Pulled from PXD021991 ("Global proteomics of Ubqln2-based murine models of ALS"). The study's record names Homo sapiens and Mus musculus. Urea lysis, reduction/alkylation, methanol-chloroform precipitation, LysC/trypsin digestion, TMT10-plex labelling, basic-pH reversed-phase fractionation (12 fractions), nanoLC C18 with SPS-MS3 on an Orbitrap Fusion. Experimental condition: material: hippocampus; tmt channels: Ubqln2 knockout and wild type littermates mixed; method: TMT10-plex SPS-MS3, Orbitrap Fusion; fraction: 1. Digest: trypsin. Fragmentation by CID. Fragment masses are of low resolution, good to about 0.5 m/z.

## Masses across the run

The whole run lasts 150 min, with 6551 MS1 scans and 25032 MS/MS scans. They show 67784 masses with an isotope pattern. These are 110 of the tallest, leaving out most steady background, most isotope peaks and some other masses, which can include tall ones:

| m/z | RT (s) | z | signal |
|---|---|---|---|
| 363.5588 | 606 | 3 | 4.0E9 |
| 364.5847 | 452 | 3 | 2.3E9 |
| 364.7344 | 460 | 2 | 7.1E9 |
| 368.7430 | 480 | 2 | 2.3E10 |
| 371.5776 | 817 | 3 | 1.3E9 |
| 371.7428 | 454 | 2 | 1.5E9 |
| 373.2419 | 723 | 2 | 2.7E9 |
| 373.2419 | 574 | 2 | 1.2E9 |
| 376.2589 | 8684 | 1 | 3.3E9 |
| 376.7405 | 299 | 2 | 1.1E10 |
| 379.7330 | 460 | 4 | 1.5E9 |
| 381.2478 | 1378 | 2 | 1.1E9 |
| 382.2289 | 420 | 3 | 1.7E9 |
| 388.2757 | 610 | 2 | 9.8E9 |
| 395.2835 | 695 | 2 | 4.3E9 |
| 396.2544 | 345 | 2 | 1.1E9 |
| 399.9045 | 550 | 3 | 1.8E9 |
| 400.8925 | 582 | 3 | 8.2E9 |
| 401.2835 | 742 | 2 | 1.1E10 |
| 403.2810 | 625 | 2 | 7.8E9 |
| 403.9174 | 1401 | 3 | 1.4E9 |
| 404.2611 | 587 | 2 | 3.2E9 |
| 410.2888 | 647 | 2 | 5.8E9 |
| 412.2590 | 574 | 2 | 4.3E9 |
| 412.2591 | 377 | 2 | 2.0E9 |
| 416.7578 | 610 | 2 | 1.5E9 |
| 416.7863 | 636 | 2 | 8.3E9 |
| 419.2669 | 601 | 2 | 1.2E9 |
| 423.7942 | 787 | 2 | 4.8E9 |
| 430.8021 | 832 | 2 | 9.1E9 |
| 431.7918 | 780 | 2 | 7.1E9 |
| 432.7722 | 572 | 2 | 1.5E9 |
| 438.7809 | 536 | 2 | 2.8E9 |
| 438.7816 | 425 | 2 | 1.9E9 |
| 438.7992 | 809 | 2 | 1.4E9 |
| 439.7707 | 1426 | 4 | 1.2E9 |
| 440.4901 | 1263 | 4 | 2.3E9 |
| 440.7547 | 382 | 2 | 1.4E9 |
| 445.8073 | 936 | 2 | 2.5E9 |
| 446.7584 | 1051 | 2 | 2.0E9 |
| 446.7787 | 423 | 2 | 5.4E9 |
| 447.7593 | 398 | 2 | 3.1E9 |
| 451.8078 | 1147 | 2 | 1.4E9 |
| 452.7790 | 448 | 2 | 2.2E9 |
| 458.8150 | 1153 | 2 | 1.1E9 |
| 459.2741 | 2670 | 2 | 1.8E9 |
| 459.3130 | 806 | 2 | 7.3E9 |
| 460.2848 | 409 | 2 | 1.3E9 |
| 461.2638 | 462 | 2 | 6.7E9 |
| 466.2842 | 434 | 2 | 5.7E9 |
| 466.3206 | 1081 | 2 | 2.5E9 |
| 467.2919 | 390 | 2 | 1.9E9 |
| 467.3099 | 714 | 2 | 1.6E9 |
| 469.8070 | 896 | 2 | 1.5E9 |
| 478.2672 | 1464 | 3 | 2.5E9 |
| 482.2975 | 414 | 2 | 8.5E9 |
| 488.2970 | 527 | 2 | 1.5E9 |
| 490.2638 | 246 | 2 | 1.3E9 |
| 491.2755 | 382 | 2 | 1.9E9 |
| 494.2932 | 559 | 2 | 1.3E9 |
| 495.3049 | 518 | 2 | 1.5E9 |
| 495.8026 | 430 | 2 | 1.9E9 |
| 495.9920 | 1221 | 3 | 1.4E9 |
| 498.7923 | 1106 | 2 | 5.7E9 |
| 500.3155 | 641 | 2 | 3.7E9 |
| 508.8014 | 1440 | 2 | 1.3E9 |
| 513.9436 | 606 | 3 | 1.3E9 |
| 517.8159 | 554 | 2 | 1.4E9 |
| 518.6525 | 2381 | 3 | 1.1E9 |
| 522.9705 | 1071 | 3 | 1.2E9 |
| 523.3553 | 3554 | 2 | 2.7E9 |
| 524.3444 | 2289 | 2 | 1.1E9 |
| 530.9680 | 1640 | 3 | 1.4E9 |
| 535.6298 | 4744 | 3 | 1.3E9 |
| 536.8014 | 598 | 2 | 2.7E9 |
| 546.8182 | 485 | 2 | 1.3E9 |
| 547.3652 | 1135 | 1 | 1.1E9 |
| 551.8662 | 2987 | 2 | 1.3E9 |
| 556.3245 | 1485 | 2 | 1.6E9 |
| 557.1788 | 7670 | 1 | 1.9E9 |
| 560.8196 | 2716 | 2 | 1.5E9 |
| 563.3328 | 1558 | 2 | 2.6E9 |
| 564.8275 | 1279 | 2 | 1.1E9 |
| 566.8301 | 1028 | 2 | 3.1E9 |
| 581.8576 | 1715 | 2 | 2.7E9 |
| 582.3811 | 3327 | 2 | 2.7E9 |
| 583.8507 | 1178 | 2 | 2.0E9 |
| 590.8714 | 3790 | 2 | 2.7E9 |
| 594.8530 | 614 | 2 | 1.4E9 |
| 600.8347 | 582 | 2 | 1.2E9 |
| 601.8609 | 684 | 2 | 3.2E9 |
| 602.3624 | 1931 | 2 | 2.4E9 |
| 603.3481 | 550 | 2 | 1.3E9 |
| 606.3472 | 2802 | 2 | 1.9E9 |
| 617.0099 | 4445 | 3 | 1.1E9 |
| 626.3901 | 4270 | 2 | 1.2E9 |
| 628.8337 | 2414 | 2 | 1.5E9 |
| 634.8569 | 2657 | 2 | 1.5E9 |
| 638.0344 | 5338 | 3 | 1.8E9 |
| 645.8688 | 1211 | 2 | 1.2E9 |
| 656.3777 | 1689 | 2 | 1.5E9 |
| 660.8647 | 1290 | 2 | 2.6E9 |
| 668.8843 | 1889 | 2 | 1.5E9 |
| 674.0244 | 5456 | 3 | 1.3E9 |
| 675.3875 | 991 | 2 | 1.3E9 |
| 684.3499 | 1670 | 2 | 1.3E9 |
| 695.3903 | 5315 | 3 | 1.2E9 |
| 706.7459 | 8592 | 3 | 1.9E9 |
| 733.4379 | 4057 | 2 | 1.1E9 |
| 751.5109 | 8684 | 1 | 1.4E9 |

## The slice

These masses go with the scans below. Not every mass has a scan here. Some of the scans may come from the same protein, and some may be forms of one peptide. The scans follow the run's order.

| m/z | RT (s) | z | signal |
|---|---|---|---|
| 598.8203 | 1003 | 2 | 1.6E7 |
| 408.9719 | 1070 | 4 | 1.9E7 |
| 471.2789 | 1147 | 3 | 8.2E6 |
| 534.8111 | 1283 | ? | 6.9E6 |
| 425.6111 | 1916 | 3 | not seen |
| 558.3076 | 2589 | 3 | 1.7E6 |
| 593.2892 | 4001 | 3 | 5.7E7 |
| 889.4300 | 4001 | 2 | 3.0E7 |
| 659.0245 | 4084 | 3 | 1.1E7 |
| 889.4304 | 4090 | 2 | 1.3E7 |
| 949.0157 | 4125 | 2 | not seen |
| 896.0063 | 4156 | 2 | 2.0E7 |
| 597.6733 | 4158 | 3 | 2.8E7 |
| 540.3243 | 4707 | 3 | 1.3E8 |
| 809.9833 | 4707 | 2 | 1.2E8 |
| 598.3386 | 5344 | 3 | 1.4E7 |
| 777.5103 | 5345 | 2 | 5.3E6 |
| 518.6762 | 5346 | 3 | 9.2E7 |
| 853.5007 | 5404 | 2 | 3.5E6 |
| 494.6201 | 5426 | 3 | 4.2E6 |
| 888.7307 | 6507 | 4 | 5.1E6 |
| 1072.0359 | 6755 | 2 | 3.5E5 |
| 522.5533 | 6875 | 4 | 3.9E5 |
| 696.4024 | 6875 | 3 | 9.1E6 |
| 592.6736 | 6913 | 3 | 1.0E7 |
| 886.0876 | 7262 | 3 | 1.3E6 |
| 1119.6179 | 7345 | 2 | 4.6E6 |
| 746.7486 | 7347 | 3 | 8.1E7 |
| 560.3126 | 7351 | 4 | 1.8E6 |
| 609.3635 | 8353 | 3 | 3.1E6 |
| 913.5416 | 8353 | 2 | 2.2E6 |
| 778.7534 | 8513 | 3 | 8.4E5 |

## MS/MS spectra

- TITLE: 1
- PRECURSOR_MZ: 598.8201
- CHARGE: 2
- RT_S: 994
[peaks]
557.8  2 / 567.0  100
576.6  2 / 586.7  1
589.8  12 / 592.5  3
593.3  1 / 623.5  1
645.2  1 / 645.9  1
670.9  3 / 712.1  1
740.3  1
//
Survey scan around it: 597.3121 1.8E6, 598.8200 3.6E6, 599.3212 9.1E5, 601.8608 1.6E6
Candidate: [TMT6plex]-TLAMTM[Oxidation]QR
Reliability: tentative
Next best: [TMT6plex]-TLAM[Oxidation]TMQR - doubtful
The fragments leave the site open.
From: Phosphatase and actin regulator 1 (Phactr1, Q2M3X8), if the peptide is right
Fragment ions (first sequence): 589.8 [p-H2O 2+]

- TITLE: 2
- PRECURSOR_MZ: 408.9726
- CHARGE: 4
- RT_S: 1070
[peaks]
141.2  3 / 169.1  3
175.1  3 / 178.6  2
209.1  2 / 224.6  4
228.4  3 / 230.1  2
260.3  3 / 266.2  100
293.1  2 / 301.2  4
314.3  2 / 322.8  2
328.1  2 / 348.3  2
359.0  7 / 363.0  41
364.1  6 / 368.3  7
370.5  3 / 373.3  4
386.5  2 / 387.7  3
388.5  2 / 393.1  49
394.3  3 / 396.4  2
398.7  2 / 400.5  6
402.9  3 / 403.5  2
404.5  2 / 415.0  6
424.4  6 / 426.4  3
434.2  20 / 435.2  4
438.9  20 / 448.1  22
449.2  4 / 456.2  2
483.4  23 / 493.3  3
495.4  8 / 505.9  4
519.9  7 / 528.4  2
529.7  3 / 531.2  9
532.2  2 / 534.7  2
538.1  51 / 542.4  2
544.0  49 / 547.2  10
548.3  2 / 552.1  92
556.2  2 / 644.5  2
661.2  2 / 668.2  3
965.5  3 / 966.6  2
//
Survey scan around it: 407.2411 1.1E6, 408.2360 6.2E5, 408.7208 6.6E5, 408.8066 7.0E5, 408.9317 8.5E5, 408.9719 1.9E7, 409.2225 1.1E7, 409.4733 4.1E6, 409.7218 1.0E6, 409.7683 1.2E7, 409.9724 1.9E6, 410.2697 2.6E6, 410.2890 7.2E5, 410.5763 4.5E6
Candidate: [TMT6plex]-AM[Oxidation]VPLHAHPAGMR
Reliability: confident
From: Polymerase delta-interacting protein 3 (Poldip3, Q8BG81)
Fragment ions: 175.1 [y1]; 266.2 [y5 2+]; 301.2 [b1]; 363.0 [y3]; 364.1 [y3 13C]; 434.2 [y4]; 435.2 [y4 13C]; 438.9 [y8 2+ or b6-H2O 2+]; 448.1 [b2 or b6 2+]; 483.4 [b7 2+]; 495.4 [y9 2+]; 531.2 [y5]; 532.2 [y5 13C]; 544.0 [y10 2+]; 547.2 [b3]; 548.3 [b3 13C]; 552.1 [b8 2+]; 668.2 [y6]; 965.5 [b7]; 966.6 [b7 13C]

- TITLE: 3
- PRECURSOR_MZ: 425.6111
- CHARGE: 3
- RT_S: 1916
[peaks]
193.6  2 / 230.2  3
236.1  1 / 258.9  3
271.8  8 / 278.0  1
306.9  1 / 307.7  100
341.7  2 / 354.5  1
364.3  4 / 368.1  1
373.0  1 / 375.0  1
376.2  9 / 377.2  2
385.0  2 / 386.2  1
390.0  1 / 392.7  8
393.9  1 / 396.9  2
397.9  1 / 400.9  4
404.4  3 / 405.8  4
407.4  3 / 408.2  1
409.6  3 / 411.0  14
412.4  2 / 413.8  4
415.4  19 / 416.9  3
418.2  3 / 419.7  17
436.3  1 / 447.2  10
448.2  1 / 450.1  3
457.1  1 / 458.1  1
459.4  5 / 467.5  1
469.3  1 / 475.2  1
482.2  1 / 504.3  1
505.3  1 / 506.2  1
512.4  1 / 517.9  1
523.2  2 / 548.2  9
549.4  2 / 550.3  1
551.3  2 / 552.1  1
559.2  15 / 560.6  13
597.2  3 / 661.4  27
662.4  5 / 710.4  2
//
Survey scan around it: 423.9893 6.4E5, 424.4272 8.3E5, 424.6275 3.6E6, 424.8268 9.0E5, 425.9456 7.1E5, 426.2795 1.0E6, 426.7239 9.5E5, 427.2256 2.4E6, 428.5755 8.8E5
Candidate: [TMT6plex]-RIDITAK[TMT6plex]
Reliability: fairly confident
From: Non-homologous end joining factor IFFO1 (Iffo1, Q8BXL9) (or a close relative)
Fragment ions: 307.7 [b3 2+]; 364.3 [b4 2+]; 376.2 [y1]; 377.2 [y1 13C]; 419.7 [p-H2O 3+]; 447.2 [y2]; 448.2 [y2 13C]; 450.1 [b6 2+]; 548.2 [y3]; 549.4 [y3 13C]; 597.2 [b3-NH3]; 661.4 [y4]; 662.4 [y4 13C]

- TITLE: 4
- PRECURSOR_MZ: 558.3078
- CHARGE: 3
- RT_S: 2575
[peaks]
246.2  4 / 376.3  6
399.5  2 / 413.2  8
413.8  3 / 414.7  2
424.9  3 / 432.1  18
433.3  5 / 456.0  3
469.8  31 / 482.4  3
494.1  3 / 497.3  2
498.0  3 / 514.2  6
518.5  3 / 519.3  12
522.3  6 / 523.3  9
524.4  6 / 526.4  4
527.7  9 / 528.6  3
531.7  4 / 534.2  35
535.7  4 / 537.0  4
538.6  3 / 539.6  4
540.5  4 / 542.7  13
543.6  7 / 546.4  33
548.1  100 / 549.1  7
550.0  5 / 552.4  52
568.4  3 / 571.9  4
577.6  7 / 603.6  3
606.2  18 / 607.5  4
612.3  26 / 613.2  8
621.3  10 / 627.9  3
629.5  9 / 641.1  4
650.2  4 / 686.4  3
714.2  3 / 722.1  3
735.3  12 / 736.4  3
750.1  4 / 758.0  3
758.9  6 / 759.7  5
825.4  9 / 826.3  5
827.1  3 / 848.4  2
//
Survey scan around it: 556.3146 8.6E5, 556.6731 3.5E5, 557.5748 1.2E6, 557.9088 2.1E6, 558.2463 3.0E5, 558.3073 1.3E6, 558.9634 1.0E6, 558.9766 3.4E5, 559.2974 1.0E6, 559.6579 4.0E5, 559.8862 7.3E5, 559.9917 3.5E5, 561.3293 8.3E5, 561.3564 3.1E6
Candidate: [TMT6plex]-QTLGPVLESSGEAR
Reliability: confident
From: Oxysterol-binding protein-related protein 3 (Osbpl3, Q9DBS9)
Fragment ions: 246.2 [y2]; 432.1 [y4]; 433.3 [y4 13C]; 469.8 [b7 2+]; 519.3 [y5]; 534.2 [b8 2+]; 542.7 [y11-NH3 2+ or y11-H2O 2+]; 552.4 [p-H2O 3+]; 606.2 [y6]; 612.3 [b4-NH3 or b10-H2O 2+]; 621.3 [b10 2+]; 629.5 [b4]; 735.3 [y7]; 736.4 [y7 13C]; 825.4 [b6]; 826.3 [b6 13C]; 848.4 [y8]

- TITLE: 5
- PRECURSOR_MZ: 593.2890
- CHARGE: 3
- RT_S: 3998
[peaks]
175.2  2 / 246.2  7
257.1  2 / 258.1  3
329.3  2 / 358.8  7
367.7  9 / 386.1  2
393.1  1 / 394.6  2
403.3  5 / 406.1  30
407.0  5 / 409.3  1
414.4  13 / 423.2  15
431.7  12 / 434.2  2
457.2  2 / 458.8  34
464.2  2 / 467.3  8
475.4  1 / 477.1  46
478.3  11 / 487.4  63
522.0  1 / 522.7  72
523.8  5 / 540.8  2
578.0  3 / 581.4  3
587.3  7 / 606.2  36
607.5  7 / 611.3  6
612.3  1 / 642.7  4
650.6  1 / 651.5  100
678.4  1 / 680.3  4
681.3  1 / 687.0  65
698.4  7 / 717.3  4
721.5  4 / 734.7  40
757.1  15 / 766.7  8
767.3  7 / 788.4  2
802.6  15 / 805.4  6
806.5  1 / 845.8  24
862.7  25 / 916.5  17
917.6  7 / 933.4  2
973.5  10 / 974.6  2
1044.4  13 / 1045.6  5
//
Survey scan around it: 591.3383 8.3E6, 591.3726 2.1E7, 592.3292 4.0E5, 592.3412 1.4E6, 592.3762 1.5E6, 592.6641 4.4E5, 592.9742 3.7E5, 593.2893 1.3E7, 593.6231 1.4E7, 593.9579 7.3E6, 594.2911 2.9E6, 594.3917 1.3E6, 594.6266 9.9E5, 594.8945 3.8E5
Candidate: [TMT6plex]-YAFSFAGAQEAC[Carbamidomethyl]AR
Reliability: confident
From: Brevican core protein (Bcan, Q61361)
Fragment ions: 175.2 [y1]; 246.2 [y2]; 367.7 [y6 2+]; 403.3 [y7 2+]; 406.1 [y3]; 407.0 [y3 13C]; 431.7 [y8 2+]; 467.3 [y9 2+]; 477.1 [y4]; 478.3 [y4 13C]; 487.4 [b7 2+]; 522.7 [b8 2+]; 540.8 [y10 2+]; 606.2 [y5]; 611.3 [b3]; 612.3 [b3 13C]; 651.5 [b10 2+]; 680.3 [b4-H2O]; 681.3 [b4-H2O 13C]; 687.0 [b11 2+]; 698.4 [b4]; 717.3 [y6-NH3]; 766.7 [b12 2+]; 802.6 [b13 2+]; 805.4 [y7]; 806.5 [y7 13C]; 916.5 [b6]; 917.6 [b6 13C]; 933.4 [y9]; 973.5 [b7]; 974.6 [b7 13C]; 1044.4 [b8]; 1045.6 [b8 13C]

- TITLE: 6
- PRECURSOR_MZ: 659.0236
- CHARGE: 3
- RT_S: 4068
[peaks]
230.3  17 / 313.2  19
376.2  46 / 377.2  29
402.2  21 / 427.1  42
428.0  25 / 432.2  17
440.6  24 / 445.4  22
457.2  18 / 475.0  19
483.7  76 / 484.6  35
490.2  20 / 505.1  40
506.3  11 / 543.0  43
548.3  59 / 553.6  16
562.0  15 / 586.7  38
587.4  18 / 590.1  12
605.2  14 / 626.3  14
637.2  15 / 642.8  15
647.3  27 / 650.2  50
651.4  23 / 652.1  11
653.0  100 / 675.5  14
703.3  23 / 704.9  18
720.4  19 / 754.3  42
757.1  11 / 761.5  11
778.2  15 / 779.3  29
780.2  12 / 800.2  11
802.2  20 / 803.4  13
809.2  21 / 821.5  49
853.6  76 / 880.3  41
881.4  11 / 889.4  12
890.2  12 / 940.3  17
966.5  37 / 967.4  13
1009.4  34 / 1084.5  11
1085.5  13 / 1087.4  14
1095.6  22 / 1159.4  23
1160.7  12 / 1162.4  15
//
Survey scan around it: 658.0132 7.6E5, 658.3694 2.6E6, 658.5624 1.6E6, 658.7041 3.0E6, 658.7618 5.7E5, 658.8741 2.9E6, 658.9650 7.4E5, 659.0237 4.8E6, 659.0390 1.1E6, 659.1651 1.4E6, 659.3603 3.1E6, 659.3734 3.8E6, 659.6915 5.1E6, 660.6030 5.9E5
Candidate: [TMT6plex]-QVPTVVIEC[Carbamidomethyl]DDNK[TMT6plex]
Reliability: confident
From: Phosphatase and actin regulator 1 (Phactr1, Q2M3X8)
Fragment ions: 376.2 [y1]; 427.1 [b6 2+]; 457.2 [b2]; 475.0 [b7-H2O 2+]; 483.7 [b7 2+]; 490.2 [y2]; 505.1 [y6 2+]; 548.3 [b8 2+]; 562.0 [y7 2+]; 605.2 [y3]; 653.0 [p-H2O 3+]; 703.3 [y4-NH3]; 720.4 [y4]; 754.3 [b5]; 809.2 [y12 2+]; 853.6 [b6]; 880.3 [y5]; 881.4 [y5 13C]; 966.5 [b7]; 967.4 [b7 13C]; 1009.4 [y6]; 1095.6 [b8]

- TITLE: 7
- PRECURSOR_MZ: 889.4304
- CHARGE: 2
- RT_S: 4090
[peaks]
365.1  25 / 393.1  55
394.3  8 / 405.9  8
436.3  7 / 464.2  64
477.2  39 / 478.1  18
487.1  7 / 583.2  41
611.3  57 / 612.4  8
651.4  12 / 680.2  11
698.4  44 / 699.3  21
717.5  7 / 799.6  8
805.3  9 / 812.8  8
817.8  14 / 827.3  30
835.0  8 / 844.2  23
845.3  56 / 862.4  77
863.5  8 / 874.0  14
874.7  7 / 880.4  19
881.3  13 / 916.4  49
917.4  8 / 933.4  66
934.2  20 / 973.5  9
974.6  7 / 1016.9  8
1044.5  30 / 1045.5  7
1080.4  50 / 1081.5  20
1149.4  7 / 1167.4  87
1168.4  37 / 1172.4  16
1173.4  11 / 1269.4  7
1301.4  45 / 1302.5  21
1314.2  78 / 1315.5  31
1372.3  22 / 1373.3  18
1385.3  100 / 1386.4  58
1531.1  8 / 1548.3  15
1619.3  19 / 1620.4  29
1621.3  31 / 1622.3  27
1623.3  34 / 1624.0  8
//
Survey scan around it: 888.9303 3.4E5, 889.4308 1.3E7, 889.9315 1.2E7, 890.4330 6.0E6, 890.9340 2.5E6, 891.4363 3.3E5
The same neutral mass as scan 5, at another charge, but 2 min later. Shared peaks include scan 5's b4, b6, b7, b8, y3, y4, y7 and y9.
Candidate: [TMT6plex]-YAFSFAGAQEAC[Carbamidomethyl]AR
Reliability: confident
From: Brevican core protein (Bcan, Q61361)
Fragment ions: 365.1 [a1]; 393.1 [b1]; 405.9 [y3]; 436.3 [a2]; 464.2 [b2]; 477.2 [y4]; 583.2 [a3]; 611.3 [b3]; 612.4 [b3 13C]; 680.2 [b4-H2O]; 698.4 [b4]; 699.3 [b4 13C]; 805.3 [y7]; 827.3 [b5-H2O]; 844.2 [y8-H2O]; 845.3 [b5]; 862.4 [y8]; 863.5 [y8 13C]; 880.4 [p-H2O 2+]; 916.4 [b6]; 917.4 [b6 13C]; 933.4 [y9]; 934.2 [y9 13C]; 973.5 [b7]; 974.6 [b7 13C]; 1044.5 [b8]; 1045.5 [b8 13C]; 1080.4 [y10]; 1081.5 [y10 13C]; 1149.4 [y11-H2O]; 1167.4 [y11]; 1168.4 [y11 13C]; 1172.4 [b9]; 1173.4 [b9 13C]; 1301.4 [b10]; 1302.5 [b10 13C]; 1314.2 [y12]; 1385.3 [y13]; 1386.4 [y13 13C]

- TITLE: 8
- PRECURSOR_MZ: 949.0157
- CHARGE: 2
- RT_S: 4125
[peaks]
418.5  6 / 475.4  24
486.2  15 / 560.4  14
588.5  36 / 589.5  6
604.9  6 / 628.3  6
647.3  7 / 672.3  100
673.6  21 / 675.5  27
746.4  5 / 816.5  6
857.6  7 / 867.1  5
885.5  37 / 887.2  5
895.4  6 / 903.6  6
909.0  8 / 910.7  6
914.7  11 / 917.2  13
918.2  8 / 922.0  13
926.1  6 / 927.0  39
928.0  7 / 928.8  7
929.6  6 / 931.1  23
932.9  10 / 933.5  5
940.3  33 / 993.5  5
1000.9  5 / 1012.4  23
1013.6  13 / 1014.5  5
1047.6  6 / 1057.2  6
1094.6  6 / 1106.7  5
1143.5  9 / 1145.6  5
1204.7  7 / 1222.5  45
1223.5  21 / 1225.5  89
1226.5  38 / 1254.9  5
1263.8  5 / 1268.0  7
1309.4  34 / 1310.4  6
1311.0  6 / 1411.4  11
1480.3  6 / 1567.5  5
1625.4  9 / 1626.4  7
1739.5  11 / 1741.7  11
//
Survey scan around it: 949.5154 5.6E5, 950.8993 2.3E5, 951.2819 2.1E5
Candidate: [TMT6plex]-TSGISPLPQDGELTPR
Reliability: confident
From: E3 ubiquitin-protein ligase RNF130 (Rnf130, Q8VEM1)
Fragment ions: 475.4 [b3]; 486.2 [y4]; 560.4 [a4]; 588.5 [b4]; 589.5 [b4 13C]; 647.3 [a5]; 672.3 [y6]; 675.5 [b5]; 857.6 [a7]; 885.5 [b7]; 940.3 [p-H2O 2+]; 1012.4 [y9]; 1013.6 [y9 13C]; 1204.7 [y11-H2O]; 1222.5 [y11]; 1223.5 [y11 13C]; 1225.5 [b10]; 1226.5 [b10 13C]; 1309.4 [y12]; 1310.4 [y12 13C]; 1411.4 [b12]

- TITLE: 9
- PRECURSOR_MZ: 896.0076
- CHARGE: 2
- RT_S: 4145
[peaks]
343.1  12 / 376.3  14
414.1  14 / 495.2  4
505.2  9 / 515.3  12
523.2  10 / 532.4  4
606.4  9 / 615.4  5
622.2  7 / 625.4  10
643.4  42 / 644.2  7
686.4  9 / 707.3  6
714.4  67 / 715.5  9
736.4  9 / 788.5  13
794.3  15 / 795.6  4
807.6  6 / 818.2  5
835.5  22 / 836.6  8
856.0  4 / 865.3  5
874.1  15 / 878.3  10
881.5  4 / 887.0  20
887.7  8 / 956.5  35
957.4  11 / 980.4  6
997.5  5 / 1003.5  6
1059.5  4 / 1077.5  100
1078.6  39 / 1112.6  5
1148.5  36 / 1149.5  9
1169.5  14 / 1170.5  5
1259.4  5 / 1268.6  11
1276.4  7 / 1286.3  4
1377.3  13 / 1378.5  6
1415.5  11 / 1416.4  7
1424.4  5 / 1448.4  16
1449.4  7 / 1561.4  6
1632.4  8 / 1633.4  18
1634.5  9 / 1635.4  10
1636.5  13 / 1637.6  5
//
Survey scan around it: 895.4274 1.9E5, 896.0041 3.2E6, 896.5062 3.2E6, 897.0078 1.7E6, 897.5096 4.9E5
Candidate: [TMT6plex]-LATQAPWSTTEK[TMT6plex]
Reliability: confident
From: Intersectin-1 (Itsn1, Q9Z0R4)
Fragment ions: 343.1 [b1]; 376.3 [y1]; 414.1 [b2]; 505.2 [y2]; 515.3 [b3]; 606.4 [y3]; 615.4 [a4]; 625.4 [b4-H2O]; 643.4 [b4]; 686.4 [a5]; 707.3 [y4]; 714.4 [b5]; 715.5 [b5 13C]; 794.3 [y5]; 887.0 [p-H2O 2+]; 887.7 [p-NH3 2+]; 997.5 [b7]; 1059.5 [y7-H2O]; 1077.5 [y7]; 1078.6 [y7 13C]; 1148.5 [y8]; 1149.5 [y8 13C]; 1268.6 [b10-H2O]; 1276.4 [y9]; 1415.5 [b11]; 1416.4 [b11 13C]

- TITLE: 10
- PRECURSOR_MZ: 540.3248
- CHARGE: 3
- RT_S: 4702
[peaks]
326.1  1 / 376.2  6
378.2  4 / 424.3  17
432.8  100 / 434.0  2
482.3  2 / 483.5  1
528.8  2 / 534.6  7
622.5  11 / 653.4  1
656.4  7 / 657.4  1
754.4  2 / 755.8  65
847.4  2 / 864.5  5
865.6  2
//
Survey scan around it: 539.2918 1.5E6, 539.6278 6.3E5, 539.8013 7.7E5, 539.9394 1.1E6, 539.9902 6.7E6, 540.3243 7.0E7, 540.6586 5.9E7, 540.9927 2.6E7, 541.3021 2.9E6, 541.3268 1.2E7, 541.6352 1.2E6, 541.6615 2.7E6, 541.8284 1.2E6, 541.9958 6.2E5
Candidate: [TMT6plex]-ELLAVPNNYK[TMT6plex]
Reliability: fairly confident
From: Phosphoserine aminotransferase (Psat1, Q99K85)
Fragment ions: 376.2 [y1]; 378.2 [b5 2+]; 432.8 [y5 2+]; 534.6 [p-H2O 3+]; 622.5 [b9 2+]; 653.4 [y3]; 656.4 [b4]; 657.4 [b4 13C]; 847.4 [y5-NH3]; 864.5 [y5]; 865.6 [y5 13C]

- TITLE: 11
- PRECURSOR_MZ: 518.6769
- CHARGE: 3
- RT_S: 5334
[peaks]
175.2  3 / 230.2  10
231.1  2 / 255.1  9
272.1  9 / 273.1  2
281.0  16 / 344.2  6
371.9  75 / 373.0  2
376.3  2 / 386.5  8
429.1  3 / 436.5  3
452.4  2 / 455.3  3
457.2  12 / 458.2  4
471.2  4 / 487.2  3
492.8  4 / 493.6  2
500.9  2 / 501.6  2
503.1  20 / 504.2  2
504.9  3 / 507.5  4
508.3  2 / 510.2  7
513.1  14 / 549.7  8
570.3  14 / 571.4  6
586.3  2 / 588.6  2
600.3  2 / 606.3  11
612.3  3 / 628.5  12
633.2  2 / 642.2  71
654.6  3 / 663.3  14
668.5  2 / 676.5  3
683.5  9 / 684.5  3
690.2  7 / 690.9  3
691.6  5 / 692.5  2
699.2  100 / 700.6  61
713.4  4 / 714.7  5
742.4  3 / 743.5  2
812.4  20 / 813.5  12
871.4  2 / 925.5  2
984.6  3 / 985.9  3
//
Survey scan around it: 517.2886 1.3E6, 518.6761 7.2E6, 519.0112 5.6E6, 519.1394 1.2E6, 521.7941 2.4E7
Candidate: [TMT6plex]-NLILELK[TMT6plex]PR
Reliability: confident
From: Unconventional myosin-Va (Myo5a, Q99104)
Fragment ions: 175.2 [y1]; 255.1 [y2-NH3]; 272.1 [y2]; 344.2 [b1]; 371.9 [y4 2+]; 457.2 [b2]; 458.2 [b2 13C]; 492.8 [y6 2+]; 570.3 [b3]; 571.4 [b3 13C]; 606.3 [y8 2+]; 642.2 [b7 2+]; 683.5 [b4]; 684.5 [b4 13C]; 742.4 [y4]; 812.4 [b5]; 813.5 [b5 13C]; 871.4 [y5]; 925.5 [b6]; 984.6 [y6]

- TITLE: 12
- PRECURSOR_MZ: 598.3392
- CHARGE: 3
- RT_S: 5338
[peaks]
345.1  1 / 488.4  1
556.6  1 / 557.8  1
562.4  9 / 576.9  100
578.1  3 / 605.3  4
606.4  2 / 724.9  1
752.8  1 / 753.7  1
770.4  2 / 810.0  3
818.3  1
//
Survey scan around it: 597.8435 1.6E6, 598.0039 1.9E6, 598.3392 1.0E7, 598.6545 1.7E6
Candidate: [TMT6plex]-DM[Oxidation]IITRPDIGFLR with an M+1 precursor
Reliability: tentative
From: Clavesin-1 (Clvs1, Q9D4C9), if the peptide is right
Fragment ions: nothing assigned

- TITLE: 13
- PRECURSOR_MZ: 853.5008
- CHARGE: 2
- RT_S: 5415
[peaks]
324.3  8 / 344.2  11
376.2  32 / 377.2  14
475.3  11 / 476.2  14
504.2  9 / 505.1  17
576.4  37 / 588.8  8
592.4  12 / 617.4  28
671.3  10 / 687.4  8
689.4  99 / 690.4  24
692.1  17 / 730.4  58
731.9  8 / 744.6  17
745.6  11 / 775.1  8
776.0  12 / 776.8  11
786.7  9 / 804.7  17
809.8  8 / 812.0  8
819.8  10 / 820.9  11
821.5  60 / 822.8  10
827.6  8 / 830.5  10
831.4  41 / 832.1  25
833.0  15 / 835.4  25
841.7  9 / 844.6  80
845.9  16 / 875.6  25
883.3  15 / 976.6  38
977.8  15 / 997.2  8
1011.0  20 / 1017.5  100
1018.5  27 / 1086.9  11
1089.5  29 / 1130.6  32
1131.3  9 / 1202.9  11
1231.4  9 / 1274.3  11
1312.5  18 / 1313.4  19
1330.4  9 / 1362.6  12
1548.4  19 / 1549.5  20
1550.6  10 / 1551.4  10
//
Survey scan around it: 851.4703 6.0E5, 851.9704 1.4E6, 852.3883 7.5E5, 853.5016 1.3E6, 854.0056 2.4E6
Candidate: [TMT6plex]-NC[Carbamidomethyl]LLTADLTVK[TMT6plex]
Reliability: confident
From: Serine/threonine-protein kinase LMTK1 (Aatk, Q80YE4)
Fragment ions: 344.2 [b1]; 376.2 [y1]; 475.3 [y2]; 476.2 [a2]; 504.2 [b2]; 576.4 [y3]; 617.4 [b3]; 689.4 [y4]; 690.4 [y4 13C]; 730.4 [b4]; 831.4 [b5]; 844.6 [p-H2O 2+]; 875.6 [y6]; 976.6 [y7]; 977.8 [y7 13C]; 1017.5 [b7]; 1018.5 [b7 13C]; 1089.5 [y8]; 1130.6 [b8]; 1202.9 [y9]

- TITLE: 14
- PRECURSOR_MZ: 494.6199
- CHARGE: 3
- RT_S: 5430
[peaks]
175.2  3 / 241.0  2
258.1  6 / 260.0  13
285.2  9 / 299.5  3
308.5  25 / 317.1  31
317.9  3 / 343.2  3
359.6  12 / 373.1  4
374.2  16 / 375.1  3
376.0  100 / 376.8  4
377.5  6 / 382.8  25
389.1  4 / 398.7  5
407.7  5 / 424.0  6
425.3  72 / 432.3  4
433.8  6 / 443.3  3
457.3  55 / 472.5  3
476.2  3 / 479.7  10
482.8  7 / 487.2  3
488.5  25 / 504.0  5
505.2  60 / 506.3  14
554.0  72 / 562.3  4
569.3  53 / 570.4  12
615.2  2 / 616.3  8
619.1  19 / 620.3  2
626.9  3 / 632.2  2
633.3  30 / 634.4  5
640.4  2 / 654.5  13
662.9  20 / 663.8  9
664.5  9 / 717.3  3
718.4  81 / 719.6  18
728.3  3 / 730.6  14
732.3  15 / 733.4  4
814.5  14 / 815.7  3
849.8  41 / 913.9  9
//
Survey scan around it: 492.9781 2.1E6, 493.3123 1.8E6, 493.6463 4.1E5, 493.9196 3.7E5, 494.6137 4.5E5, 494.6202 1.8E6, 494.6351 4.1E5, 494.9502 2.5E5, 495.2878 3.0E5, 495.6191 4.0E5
Candidate: [TMT6plex]-FLEVMQEK[TMT6plex]
Reliability: confident
From: Golgin subfamily A member 2 (Golga2, Q921M4)
Fragment ions: 317.1 [y3 2+]; 359.6 [b4 2+]; 376.0 [y1]; 376.8 [y1 13C]; 382.8 [y4 2+]; 425.3 [b5 2+]; 432.3 [y5 2+]; 505.2 [y2]; 506.3 [y2 13C]; 554.0 [b7 2+]; 615.2 [y3-H2O]; 619.1 [b3]; 633.3 [y3]; 634.4 [y3 13C]; 718.4 [b4]

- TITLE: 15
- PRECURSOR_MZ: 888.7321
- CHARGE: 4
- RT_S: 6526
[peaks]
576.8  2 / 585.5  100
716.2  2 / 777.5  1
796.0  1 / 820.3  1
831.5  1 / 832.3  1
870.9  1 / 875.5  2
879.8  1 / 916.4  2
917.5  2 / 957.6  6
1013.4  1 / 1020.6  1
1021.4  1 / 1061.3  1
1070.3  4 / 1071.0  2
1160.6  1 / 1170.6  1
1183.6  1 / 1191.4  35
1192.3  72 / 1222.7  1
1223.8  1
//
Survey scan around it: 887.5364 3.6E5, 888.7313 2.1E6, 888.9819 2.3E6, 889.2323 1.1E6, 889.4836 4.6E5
Candidate: [TMT6plex]-IPEQSVLLLHAC[Carbamidomethyl]AHNPTGVDPRPEQWK[TMT6plex] with an M+1 precursor
Reliability: fairly confident
From: Aspartate aminotransferase, mitochondrial (Got2, P05202)
Fragment ions: 916.4 [y5]; 917.5 [y5 13C]; 1070.3 [y26 3+]; 1191.4 [b20 2+]

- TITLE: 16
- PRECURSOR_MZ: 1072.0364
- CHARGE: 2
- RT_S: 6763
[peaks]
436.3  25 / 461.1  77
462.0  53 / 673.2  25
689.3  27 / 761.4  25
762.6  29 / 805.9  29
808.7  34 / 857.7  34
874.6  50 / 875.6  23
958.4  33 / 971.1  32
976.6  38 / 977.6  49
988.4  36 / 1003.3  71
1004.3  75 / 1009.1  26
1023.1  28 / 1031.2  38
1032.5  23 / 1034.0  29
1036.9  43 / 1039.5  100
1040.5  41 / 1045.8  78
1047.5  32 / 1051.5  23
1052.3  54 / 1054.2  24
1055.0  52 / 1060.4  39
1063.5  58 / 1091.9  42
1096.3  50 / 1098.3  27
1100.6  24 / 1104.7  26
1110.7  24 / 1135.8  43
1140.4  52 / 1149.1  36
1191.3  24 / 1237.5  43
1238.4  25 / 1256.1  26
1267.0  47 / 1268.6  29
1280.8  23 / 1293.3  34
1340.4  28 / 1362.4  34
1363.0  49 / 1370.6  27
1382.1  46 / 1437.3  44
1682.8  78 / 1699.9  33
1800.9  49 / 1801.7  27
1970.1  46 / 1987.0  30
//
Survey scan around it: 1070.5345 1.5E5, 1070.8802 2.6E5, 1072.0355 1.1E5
Candidate: [TMT6plex]-LC[Carbamidomethyl]EELEYSSLLDQASR with an M+1 precursor
Reliability: leaning
From: Oxysterol-binding protein (Osbpl7, A2A716), if the peptide is right
Fragment ions: 436.3 [y8-H2O 2+]; 461.1 [y4]; 689.3 [y6]; 761.4 [b4]; 874.6 [b5]; 875.6 [b5 13C]; 976.6 [y9]; 1003.3 [b6]; 1268.6 [y11]; 1340.4 [b9]

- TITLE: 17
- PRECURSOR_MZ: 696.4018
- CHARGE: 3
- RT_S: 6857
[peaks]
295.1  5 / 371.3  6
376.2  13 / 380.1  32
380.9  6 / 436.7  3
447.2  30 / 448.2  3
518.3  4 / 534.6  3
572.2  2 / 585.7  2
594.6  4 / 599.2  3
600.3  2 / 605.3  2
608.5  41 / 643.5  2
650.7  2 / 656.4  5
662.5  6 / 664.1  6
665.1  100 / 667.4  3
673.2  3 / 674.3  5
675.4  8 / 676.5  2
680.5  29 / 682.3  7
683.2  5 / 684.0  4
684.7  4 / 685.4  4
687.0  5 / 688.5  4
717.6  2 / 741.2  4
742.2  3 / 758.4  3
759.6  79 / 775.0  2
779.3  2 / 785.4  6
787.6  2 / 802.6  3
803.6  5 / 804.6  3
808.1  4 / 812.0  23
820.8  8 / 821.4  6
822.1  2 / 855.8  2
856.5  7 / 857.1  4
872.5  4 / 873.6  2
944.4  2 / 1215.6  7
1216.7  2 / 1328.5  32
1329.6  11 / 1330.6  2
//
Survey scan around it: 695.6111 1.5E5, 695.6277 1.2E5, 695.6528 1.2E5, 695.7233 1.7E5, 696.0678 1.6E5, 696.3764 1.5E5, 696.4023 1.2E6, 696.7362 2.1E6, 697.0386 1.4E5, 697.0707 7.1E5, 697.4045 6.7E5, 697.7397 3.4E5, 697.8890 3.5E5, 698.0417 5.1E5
Candidate: [TMT6plex]-TIQPDLNGFIPGSAAK[TMT6plex]
Reliability: confident
From: RalBP1-associated Eps domain-containing protein 1 (Reps1, O54916)
Fragment ions: 376.2 [y1]; 380.1 [y6 2+]; 447.2 [y2]; 448.2 [y2 13C]; 518.3 [y3]; 572.2 [b3]; 605.3 [y4]; 608.5 [b9 2+]; 662.5 [y5]; 665.1 [b10 2+]; 758.4 [y13 2+]; 759.6 [y6]; 785.4 [b13 2+]; 812.0 [b14-H2O 2+]; 856.5 [b15 2+]; 872.5 [y7]; 873.6 [y7 13C]; 1215.6 [b9]; 1216.7 [b9 13C]; 1328.5 [b10]; 1329.6 [b10 13C]

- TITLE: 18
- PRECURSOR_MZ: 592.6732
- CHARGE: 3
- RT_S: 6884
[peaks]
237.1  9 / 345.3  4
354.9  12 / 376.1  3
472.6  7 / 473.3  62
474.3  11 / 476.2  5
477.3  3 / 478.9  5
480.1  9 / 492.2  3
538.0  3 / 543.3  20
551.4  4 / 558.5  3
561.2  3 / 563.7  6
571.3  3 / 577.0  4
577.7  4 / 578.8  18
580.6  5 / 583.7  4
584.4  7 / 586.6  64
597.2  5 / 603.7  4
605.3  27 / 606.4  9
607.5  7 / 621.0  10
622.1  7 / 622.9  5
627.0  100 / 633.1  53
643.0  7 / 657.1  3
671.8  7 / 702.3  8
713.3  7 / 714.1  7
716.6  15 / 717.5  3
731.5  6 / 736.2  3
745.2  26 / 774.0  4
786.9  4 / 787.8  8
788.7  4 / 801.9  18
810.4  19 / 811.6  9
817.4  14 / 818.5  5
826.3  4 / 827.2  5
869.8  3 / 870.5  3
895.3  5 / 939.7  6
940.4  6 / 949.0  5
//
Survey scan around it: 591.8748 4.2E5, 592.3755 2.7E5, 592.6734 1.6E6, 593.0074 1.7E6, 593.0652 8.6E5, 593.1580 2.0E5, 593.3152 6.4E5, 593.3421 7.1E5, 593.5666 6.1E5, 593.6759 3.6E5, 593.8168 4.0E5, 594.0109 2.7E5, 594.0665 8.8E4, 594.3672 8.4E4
Candidate: [TMT6plex]-DMIITRPDIGFLR
Reliability: confident
From: Clavesin-1 (Clvs1, Q9D4C9)
Fragment ions: 345.3 [b1]; 476.2 [b2]; 480.1 [b6 2+]; 492.2 [y4]; 571.3 [b3-H2O]; 605.3 [y5]; 606.4 [y5 13C]; 702.3 [b4]; 716.6 [y12 2+]; 745.2 [b11 2+]; 801.9 [b12 2+]; 817.4 [y7]; 818.5 [y7 13C]

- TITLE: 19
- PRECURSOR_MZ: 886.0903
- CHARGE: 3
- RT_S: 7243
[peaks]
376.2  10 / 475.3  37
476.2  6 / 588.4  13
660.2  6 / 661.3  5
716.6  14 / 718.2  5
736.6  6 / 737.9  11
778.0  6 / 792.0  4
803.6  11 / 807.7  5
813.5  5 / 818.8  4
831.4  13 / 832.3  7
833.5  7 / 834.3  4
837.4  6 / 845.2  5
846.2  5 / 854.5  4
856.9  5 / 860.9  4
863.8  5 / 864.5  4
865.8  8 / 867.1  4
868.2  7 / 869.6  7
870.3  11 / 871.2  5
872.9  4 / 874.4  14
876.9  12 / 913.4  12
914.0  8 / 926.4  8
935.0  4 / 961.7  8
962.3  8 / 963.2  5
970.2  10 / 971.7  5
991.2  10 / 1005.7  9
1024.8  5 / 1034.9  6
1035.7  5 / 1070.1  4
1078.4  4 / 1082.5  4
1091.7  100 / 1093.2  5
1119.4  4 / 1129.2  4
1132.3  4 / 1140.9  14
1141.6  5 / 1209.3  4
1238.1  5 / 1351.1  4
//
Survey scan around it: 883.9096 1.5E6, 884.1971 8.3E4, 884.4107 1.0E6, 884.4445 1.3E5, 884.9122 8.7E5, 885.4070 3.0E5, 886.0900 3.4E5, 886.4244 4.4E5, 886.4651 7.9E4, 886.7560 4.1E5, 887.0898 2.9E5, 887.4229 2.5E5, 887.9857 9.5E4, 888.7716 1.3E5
Candidate: TDDDAEAIC[Carbamidomethyl]SMC[Carbamidomethyl]NALTTAQIVK[TMT6plex]
Reliability: confident
From: Unconventional myosin-Va (Myo5a, Q99104)
Fragment ions: 376.2 [y1]; 475.3 [y2]; 476.2 [y2 13C]; 588.4 [y3]; 716.6 [y4]; 718.2 [b7]; 831.4 [b8]; 832.3 [b8 13C]; 833.5 [y13 2+]; 913.4 [y14 2+]; 970.2 [y15 2+]; 991.2 [b9]; 1005.7 [y16 2+]; 1034.9 [b19 2+]; 1070.1 [y17 2+]; 1078.4 [b10]; 1091.7 [b20 2+]; 1140.9 [b21 2+]; 1209.3 [b11]

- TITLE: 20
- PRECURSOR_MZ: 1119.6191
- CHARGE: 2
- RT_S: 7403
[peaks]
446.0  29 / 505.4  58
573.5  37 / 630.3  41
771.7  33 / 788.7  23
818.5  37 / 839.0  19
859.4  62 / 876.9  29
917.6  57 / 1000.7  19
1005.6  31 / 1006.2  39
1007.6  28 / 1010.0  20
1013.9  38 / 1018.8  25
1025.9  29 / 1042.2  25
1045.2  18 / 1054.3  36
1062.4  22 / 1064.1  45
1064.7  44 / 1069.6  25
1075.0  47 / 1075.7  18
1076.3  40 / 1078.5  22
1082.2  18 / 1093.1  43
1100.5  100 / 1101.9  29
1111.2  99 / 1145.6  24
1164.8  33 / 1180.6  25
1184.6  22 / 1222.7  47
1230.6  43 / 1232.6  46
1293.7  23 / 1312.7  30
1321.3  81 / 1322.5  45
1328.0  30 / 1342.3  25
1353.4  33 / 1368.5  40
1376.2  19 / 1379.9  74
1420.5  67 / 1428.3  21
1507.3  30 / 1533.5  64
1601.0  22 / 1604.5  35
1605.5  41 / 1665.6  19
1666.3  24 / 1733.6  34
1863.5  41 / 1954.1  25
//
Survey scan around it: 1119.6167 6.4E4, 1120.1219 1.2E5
Candidate: [TMT6plex]-ETLGTGAFSEVVLAEEK[TMT6plex]
Reliability: confident
From: Calcium/calmodulin-dependent protein kinase type 1D (Camk1d, Q8BW96)
Fragment ions: 505.4 [y2]; 573.5 [y8 2+ or b3]; 630.3 [b4]; 788.7 [b6]; 818.5 [y5]; 859.4 [b7]; 917.6 [y6]; 1075.7 [b9-H2O]; 1145.6 [y8]; 1222.7 [b10]; 1232.6 [y9]; 1293.7 [a11]; 1379.9 [y10]; 1665.6 [y14]

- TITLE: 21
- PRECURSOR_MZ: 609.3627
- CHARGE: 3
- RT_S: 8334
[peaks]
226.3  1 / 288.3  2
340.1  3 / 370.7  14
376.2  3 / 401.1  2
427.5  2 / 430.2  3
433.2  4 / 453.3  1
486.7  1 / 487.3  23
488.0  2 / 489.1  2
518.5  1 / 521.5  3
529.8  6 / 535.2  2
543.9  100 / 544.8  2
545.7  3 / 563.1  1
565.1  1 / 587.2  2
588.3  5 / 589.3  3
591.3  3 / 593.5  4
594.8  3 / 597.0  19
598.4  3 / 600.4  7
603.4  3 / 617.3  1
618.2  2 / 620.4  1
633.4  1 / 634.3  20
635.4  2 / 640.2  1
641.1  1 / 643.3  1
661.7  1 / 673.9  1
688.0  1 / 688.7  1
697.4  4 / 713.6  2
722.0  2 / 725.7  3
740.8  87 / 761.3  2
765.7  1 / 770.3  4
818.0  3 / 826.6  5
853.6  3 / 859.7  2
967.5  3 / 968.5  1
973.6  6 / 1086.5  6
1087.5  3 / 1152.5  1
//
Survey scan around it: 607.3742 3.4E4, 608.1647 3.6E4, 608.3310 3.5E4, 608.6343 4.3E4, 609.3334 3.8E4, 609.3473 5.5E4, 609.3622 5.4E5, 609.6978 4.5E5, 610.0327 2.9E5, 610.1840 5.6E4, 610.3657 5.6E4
Candidate: [TMT6plex]-AGYLPQNIPLEIIR
Reliability: confident
From: Thyrotropin-releasing hormone-degrading ectoenzyme (Trhde, Q8K093)
Fragment ions: 288.3 [y2]; 370.7 [y6 2+]; 487.3 [b7 2+]; 521.5 [b3]; 543.9 [b8 2+]; 597.0 [y10 2+]; 634.3 [b4]; 635.4 [b4 13C]; 740.8 [y6]; 770.3 [b12 2+]; 826.6 [b13 2+]; 853.6 [y7]; 967.5 [y8]; 968.5 [y8 13C]; 973.6 [b7]; 1086.5 [b8]; 1087.5 [b8 13C]

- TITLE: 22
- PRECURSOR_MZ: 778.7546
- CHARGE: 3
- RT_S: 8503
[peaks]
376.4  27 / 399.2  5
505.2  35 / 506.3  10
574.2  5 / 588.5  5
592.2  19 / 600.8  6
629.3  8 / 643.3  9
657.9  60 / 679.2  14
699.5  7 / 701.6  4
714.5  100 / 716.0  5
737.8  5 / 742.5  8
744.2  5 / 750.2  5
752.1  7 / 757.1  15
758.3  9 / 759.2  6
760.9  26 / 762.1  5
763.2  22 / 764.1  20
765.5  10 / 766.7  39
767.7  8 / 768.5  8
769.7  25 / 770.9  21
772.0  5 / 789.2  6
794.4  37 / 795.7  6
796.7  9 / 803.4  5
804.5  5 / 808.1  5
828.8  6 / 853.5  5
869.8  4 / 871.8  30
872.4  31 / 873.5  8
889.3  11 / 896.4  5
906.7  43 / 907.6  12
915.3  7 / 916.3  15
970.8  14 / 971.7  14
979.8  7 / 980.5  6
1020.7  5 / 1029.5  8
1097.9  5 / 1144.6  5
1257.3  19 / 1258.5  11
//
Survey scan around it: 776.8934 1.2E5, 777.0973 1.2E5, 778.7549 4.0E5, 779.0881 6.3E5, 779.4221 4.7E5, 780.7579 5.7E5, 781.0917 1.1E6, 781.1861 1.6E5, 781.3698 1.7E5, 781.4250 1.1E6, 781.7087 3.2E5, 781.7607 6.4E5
Candidate: [TMT6plex]-ENGADSILDLGLLDSSEK[TMT6plex]
Reliability: confident
From: E3 ubiquitin-protein ligase UBR5 (Ubr5, Q80TP3)
Fragment ions: 376.4 [y1]; 505.2 [y2]; 506.3 [y2 13C]; 574.2 [y3-H2O]; 592.2 [y3]; 629.3 [b10 2+]; 657.9 [b11 2+]; 679.2 [y4]; 714.5 [b12 2+]; 766.7 [y12 2+]; 794.4 [y5]; 803.4 [b6]; 872.4 [b15 2+]; 889.3 [y6-H2O]; 906.7 [b16-H2O 2+]; 915.3 [b16 2+]; 916.3 [b7]; 1020.7 [y7]; 1029.5 [b8]; 1144.6 [b9]; 1257.3 [b10]; 1258.5 [b10 13C]

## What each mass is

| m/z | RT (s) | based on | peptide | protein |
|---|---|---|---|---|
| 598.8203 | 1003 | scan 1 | [TMT6plex]-TLAMTM[Oxidation]QR (only a guess) | Phactr1, if the peptide is right |
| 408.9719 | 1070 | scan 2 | [TMT6plex]-AM[Oxidation]VPLHAHPAGMR | Poldip3 |
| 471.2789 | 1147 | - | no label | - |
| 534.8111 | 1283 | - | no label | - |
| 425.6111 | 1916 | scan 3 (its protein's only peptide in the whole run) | [TMT6plex]-RIDITAK[TMT6plex] | Iffo1 (or a close relative) (rests on one peptide) |
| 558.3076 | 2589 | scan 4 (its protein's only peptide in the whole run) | [TMT6plex]-QTLGPVLESSGEAR | Osbpl3 (rests on one peptide) |
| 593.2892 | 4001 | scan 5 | [TMT6plex]-YAFSFAGAQEAC[Carbamidomethyl]AR | Bcan |
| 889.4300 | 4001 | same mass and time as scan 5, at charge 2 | [TMT6plex]-YAFSFAGAQEAC[Carbamidomethyl]AR | Bcan |
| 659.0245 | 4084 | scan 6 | [TMT6plex]-QVPTVVIEC[Carbamidomethyl]DDNK[TMT6plex] | Phactr1 |
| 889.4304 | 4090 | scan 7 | [TMT6plex]-YAFSFAGAQEAC[Carbamidomethyl]AR | Bcan |
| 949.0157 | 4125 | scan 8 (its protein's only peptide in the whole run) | [TMT6plex]-TSGISPLPQDGELTPR | Rnf130 (rests on one peptide) |
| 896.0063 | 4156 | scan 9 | [TMT6plex]-LATQAPWSTTEK[TMT6plex] | Itsn1 |
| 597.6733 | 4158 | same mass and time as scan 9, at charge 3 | [TMT6plex]-LATQAPWSTTEK[TMT6plex] | Itsn1 |
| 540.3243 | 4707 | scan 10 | [TMT6plex]-ELLAVPNNYK[TMT6plex] | Psat1 |
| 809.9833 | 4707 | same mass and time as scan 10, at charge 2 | [TMT6plex]-ELLAVPNNYK[TMT6plex] | Psat1 |
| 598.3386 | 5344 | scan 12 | [TMT6plex]-DM[Oxidation]IITRPDIGFLR with an M+1 precursor (only a guess) | Clvs1, if the peptide is right |
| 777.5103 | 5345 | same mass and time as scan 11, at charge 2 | [TMT6plex]-NLILELK[TMT6plex]PR | Myo5a |
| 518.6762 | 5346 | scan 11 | [TMT6plex]-NLILELK[TMT6plex]PR | Myo5a |
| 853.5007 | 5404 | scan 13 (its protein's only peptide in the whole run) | [TMT6plex]-NC[Carbamidomethyl]LLTADLTVK[TMT6plex] | Aatk (rests on one peptide) |
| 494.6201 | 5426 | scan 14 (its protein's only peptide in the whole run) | [TMT6plex]-FLEVMQEK[TMT6plex] | Golga2 (rests on one peptide) |
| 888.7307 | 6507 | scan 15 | [TMT6plex]-IPEQSVLLLHAC[Carbamidomethyl]AHNPTGVDPRPEQWK[TMT6plex] with an M+1 precursor | Got2 |
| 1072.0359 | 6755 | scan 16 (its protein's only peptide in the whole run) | [TMT6plex]-LC[Carbamidomethyl]EELEYSSLLDQASR with an M+1 precursor (uncertain) | Osbpl7, if the peptide is right (rests on one peptide) |
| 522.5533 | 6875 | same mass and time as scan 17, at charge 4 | [TMT6plex]-TIQPDLNGFIPGSAAK[TMT6plex] | Reps1 |
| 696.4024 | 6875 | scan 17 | [TMT6plex]-TIQPDLNGFIPGSAAK[TMT6plex] | Reps1 |
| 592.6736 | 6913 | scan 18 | [TMT6plex]-DMIITRPDIGFLR | Clvs1 |
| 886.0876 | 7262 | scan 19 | TDDDAEAIC[Carbamidomethyl]SMC[Carbamidomethyl]NALTTAQIVK[TMT6plex] | Myo5a |
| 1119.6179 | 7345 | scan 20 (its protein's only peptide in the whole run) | [TMT6plex]-ETLGTGAFSEVVLAEEK[TMT6plex] | Camk1d (rests on one peptide) |
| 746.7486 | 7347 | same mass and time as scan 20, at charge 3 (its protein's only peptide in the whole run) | [TMT6plex]-ETLGTGAFSEVVLAEEK[TMT6plex] | Camk1d (rests on one peptide) |
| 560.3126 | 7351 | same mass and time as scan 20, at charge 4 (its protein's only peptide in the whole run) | [TMT6plex]-ETLGTGAFSEVVLAEEK[TMT6plex] | Camk1d (rests on one peptide) |
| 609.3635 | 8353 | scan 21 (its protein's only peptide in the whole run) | [TMT6plex]-AGYLPQNIPLEIIR | Trhde (rests on one peptide) |
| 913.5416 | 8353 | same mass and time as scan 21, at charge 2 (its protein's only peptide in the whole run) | [TMT6plex]-AGYLPQNIPLEIIR | Trhde (rests on one peptide) |
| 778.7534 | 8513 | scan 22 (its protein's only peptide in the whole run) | [TMT6plex]-ENGADSILDLGLLDSSEK[TMT6plex] | Ubr5 (rests on one peptide) |

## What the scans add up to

- Scans 11 and 19: 2 peptides of Unconventional myosin-Va (Myo5a, Q99104). These scans cover residues 1488-1496 and 1758-1779 of its 1853 residues.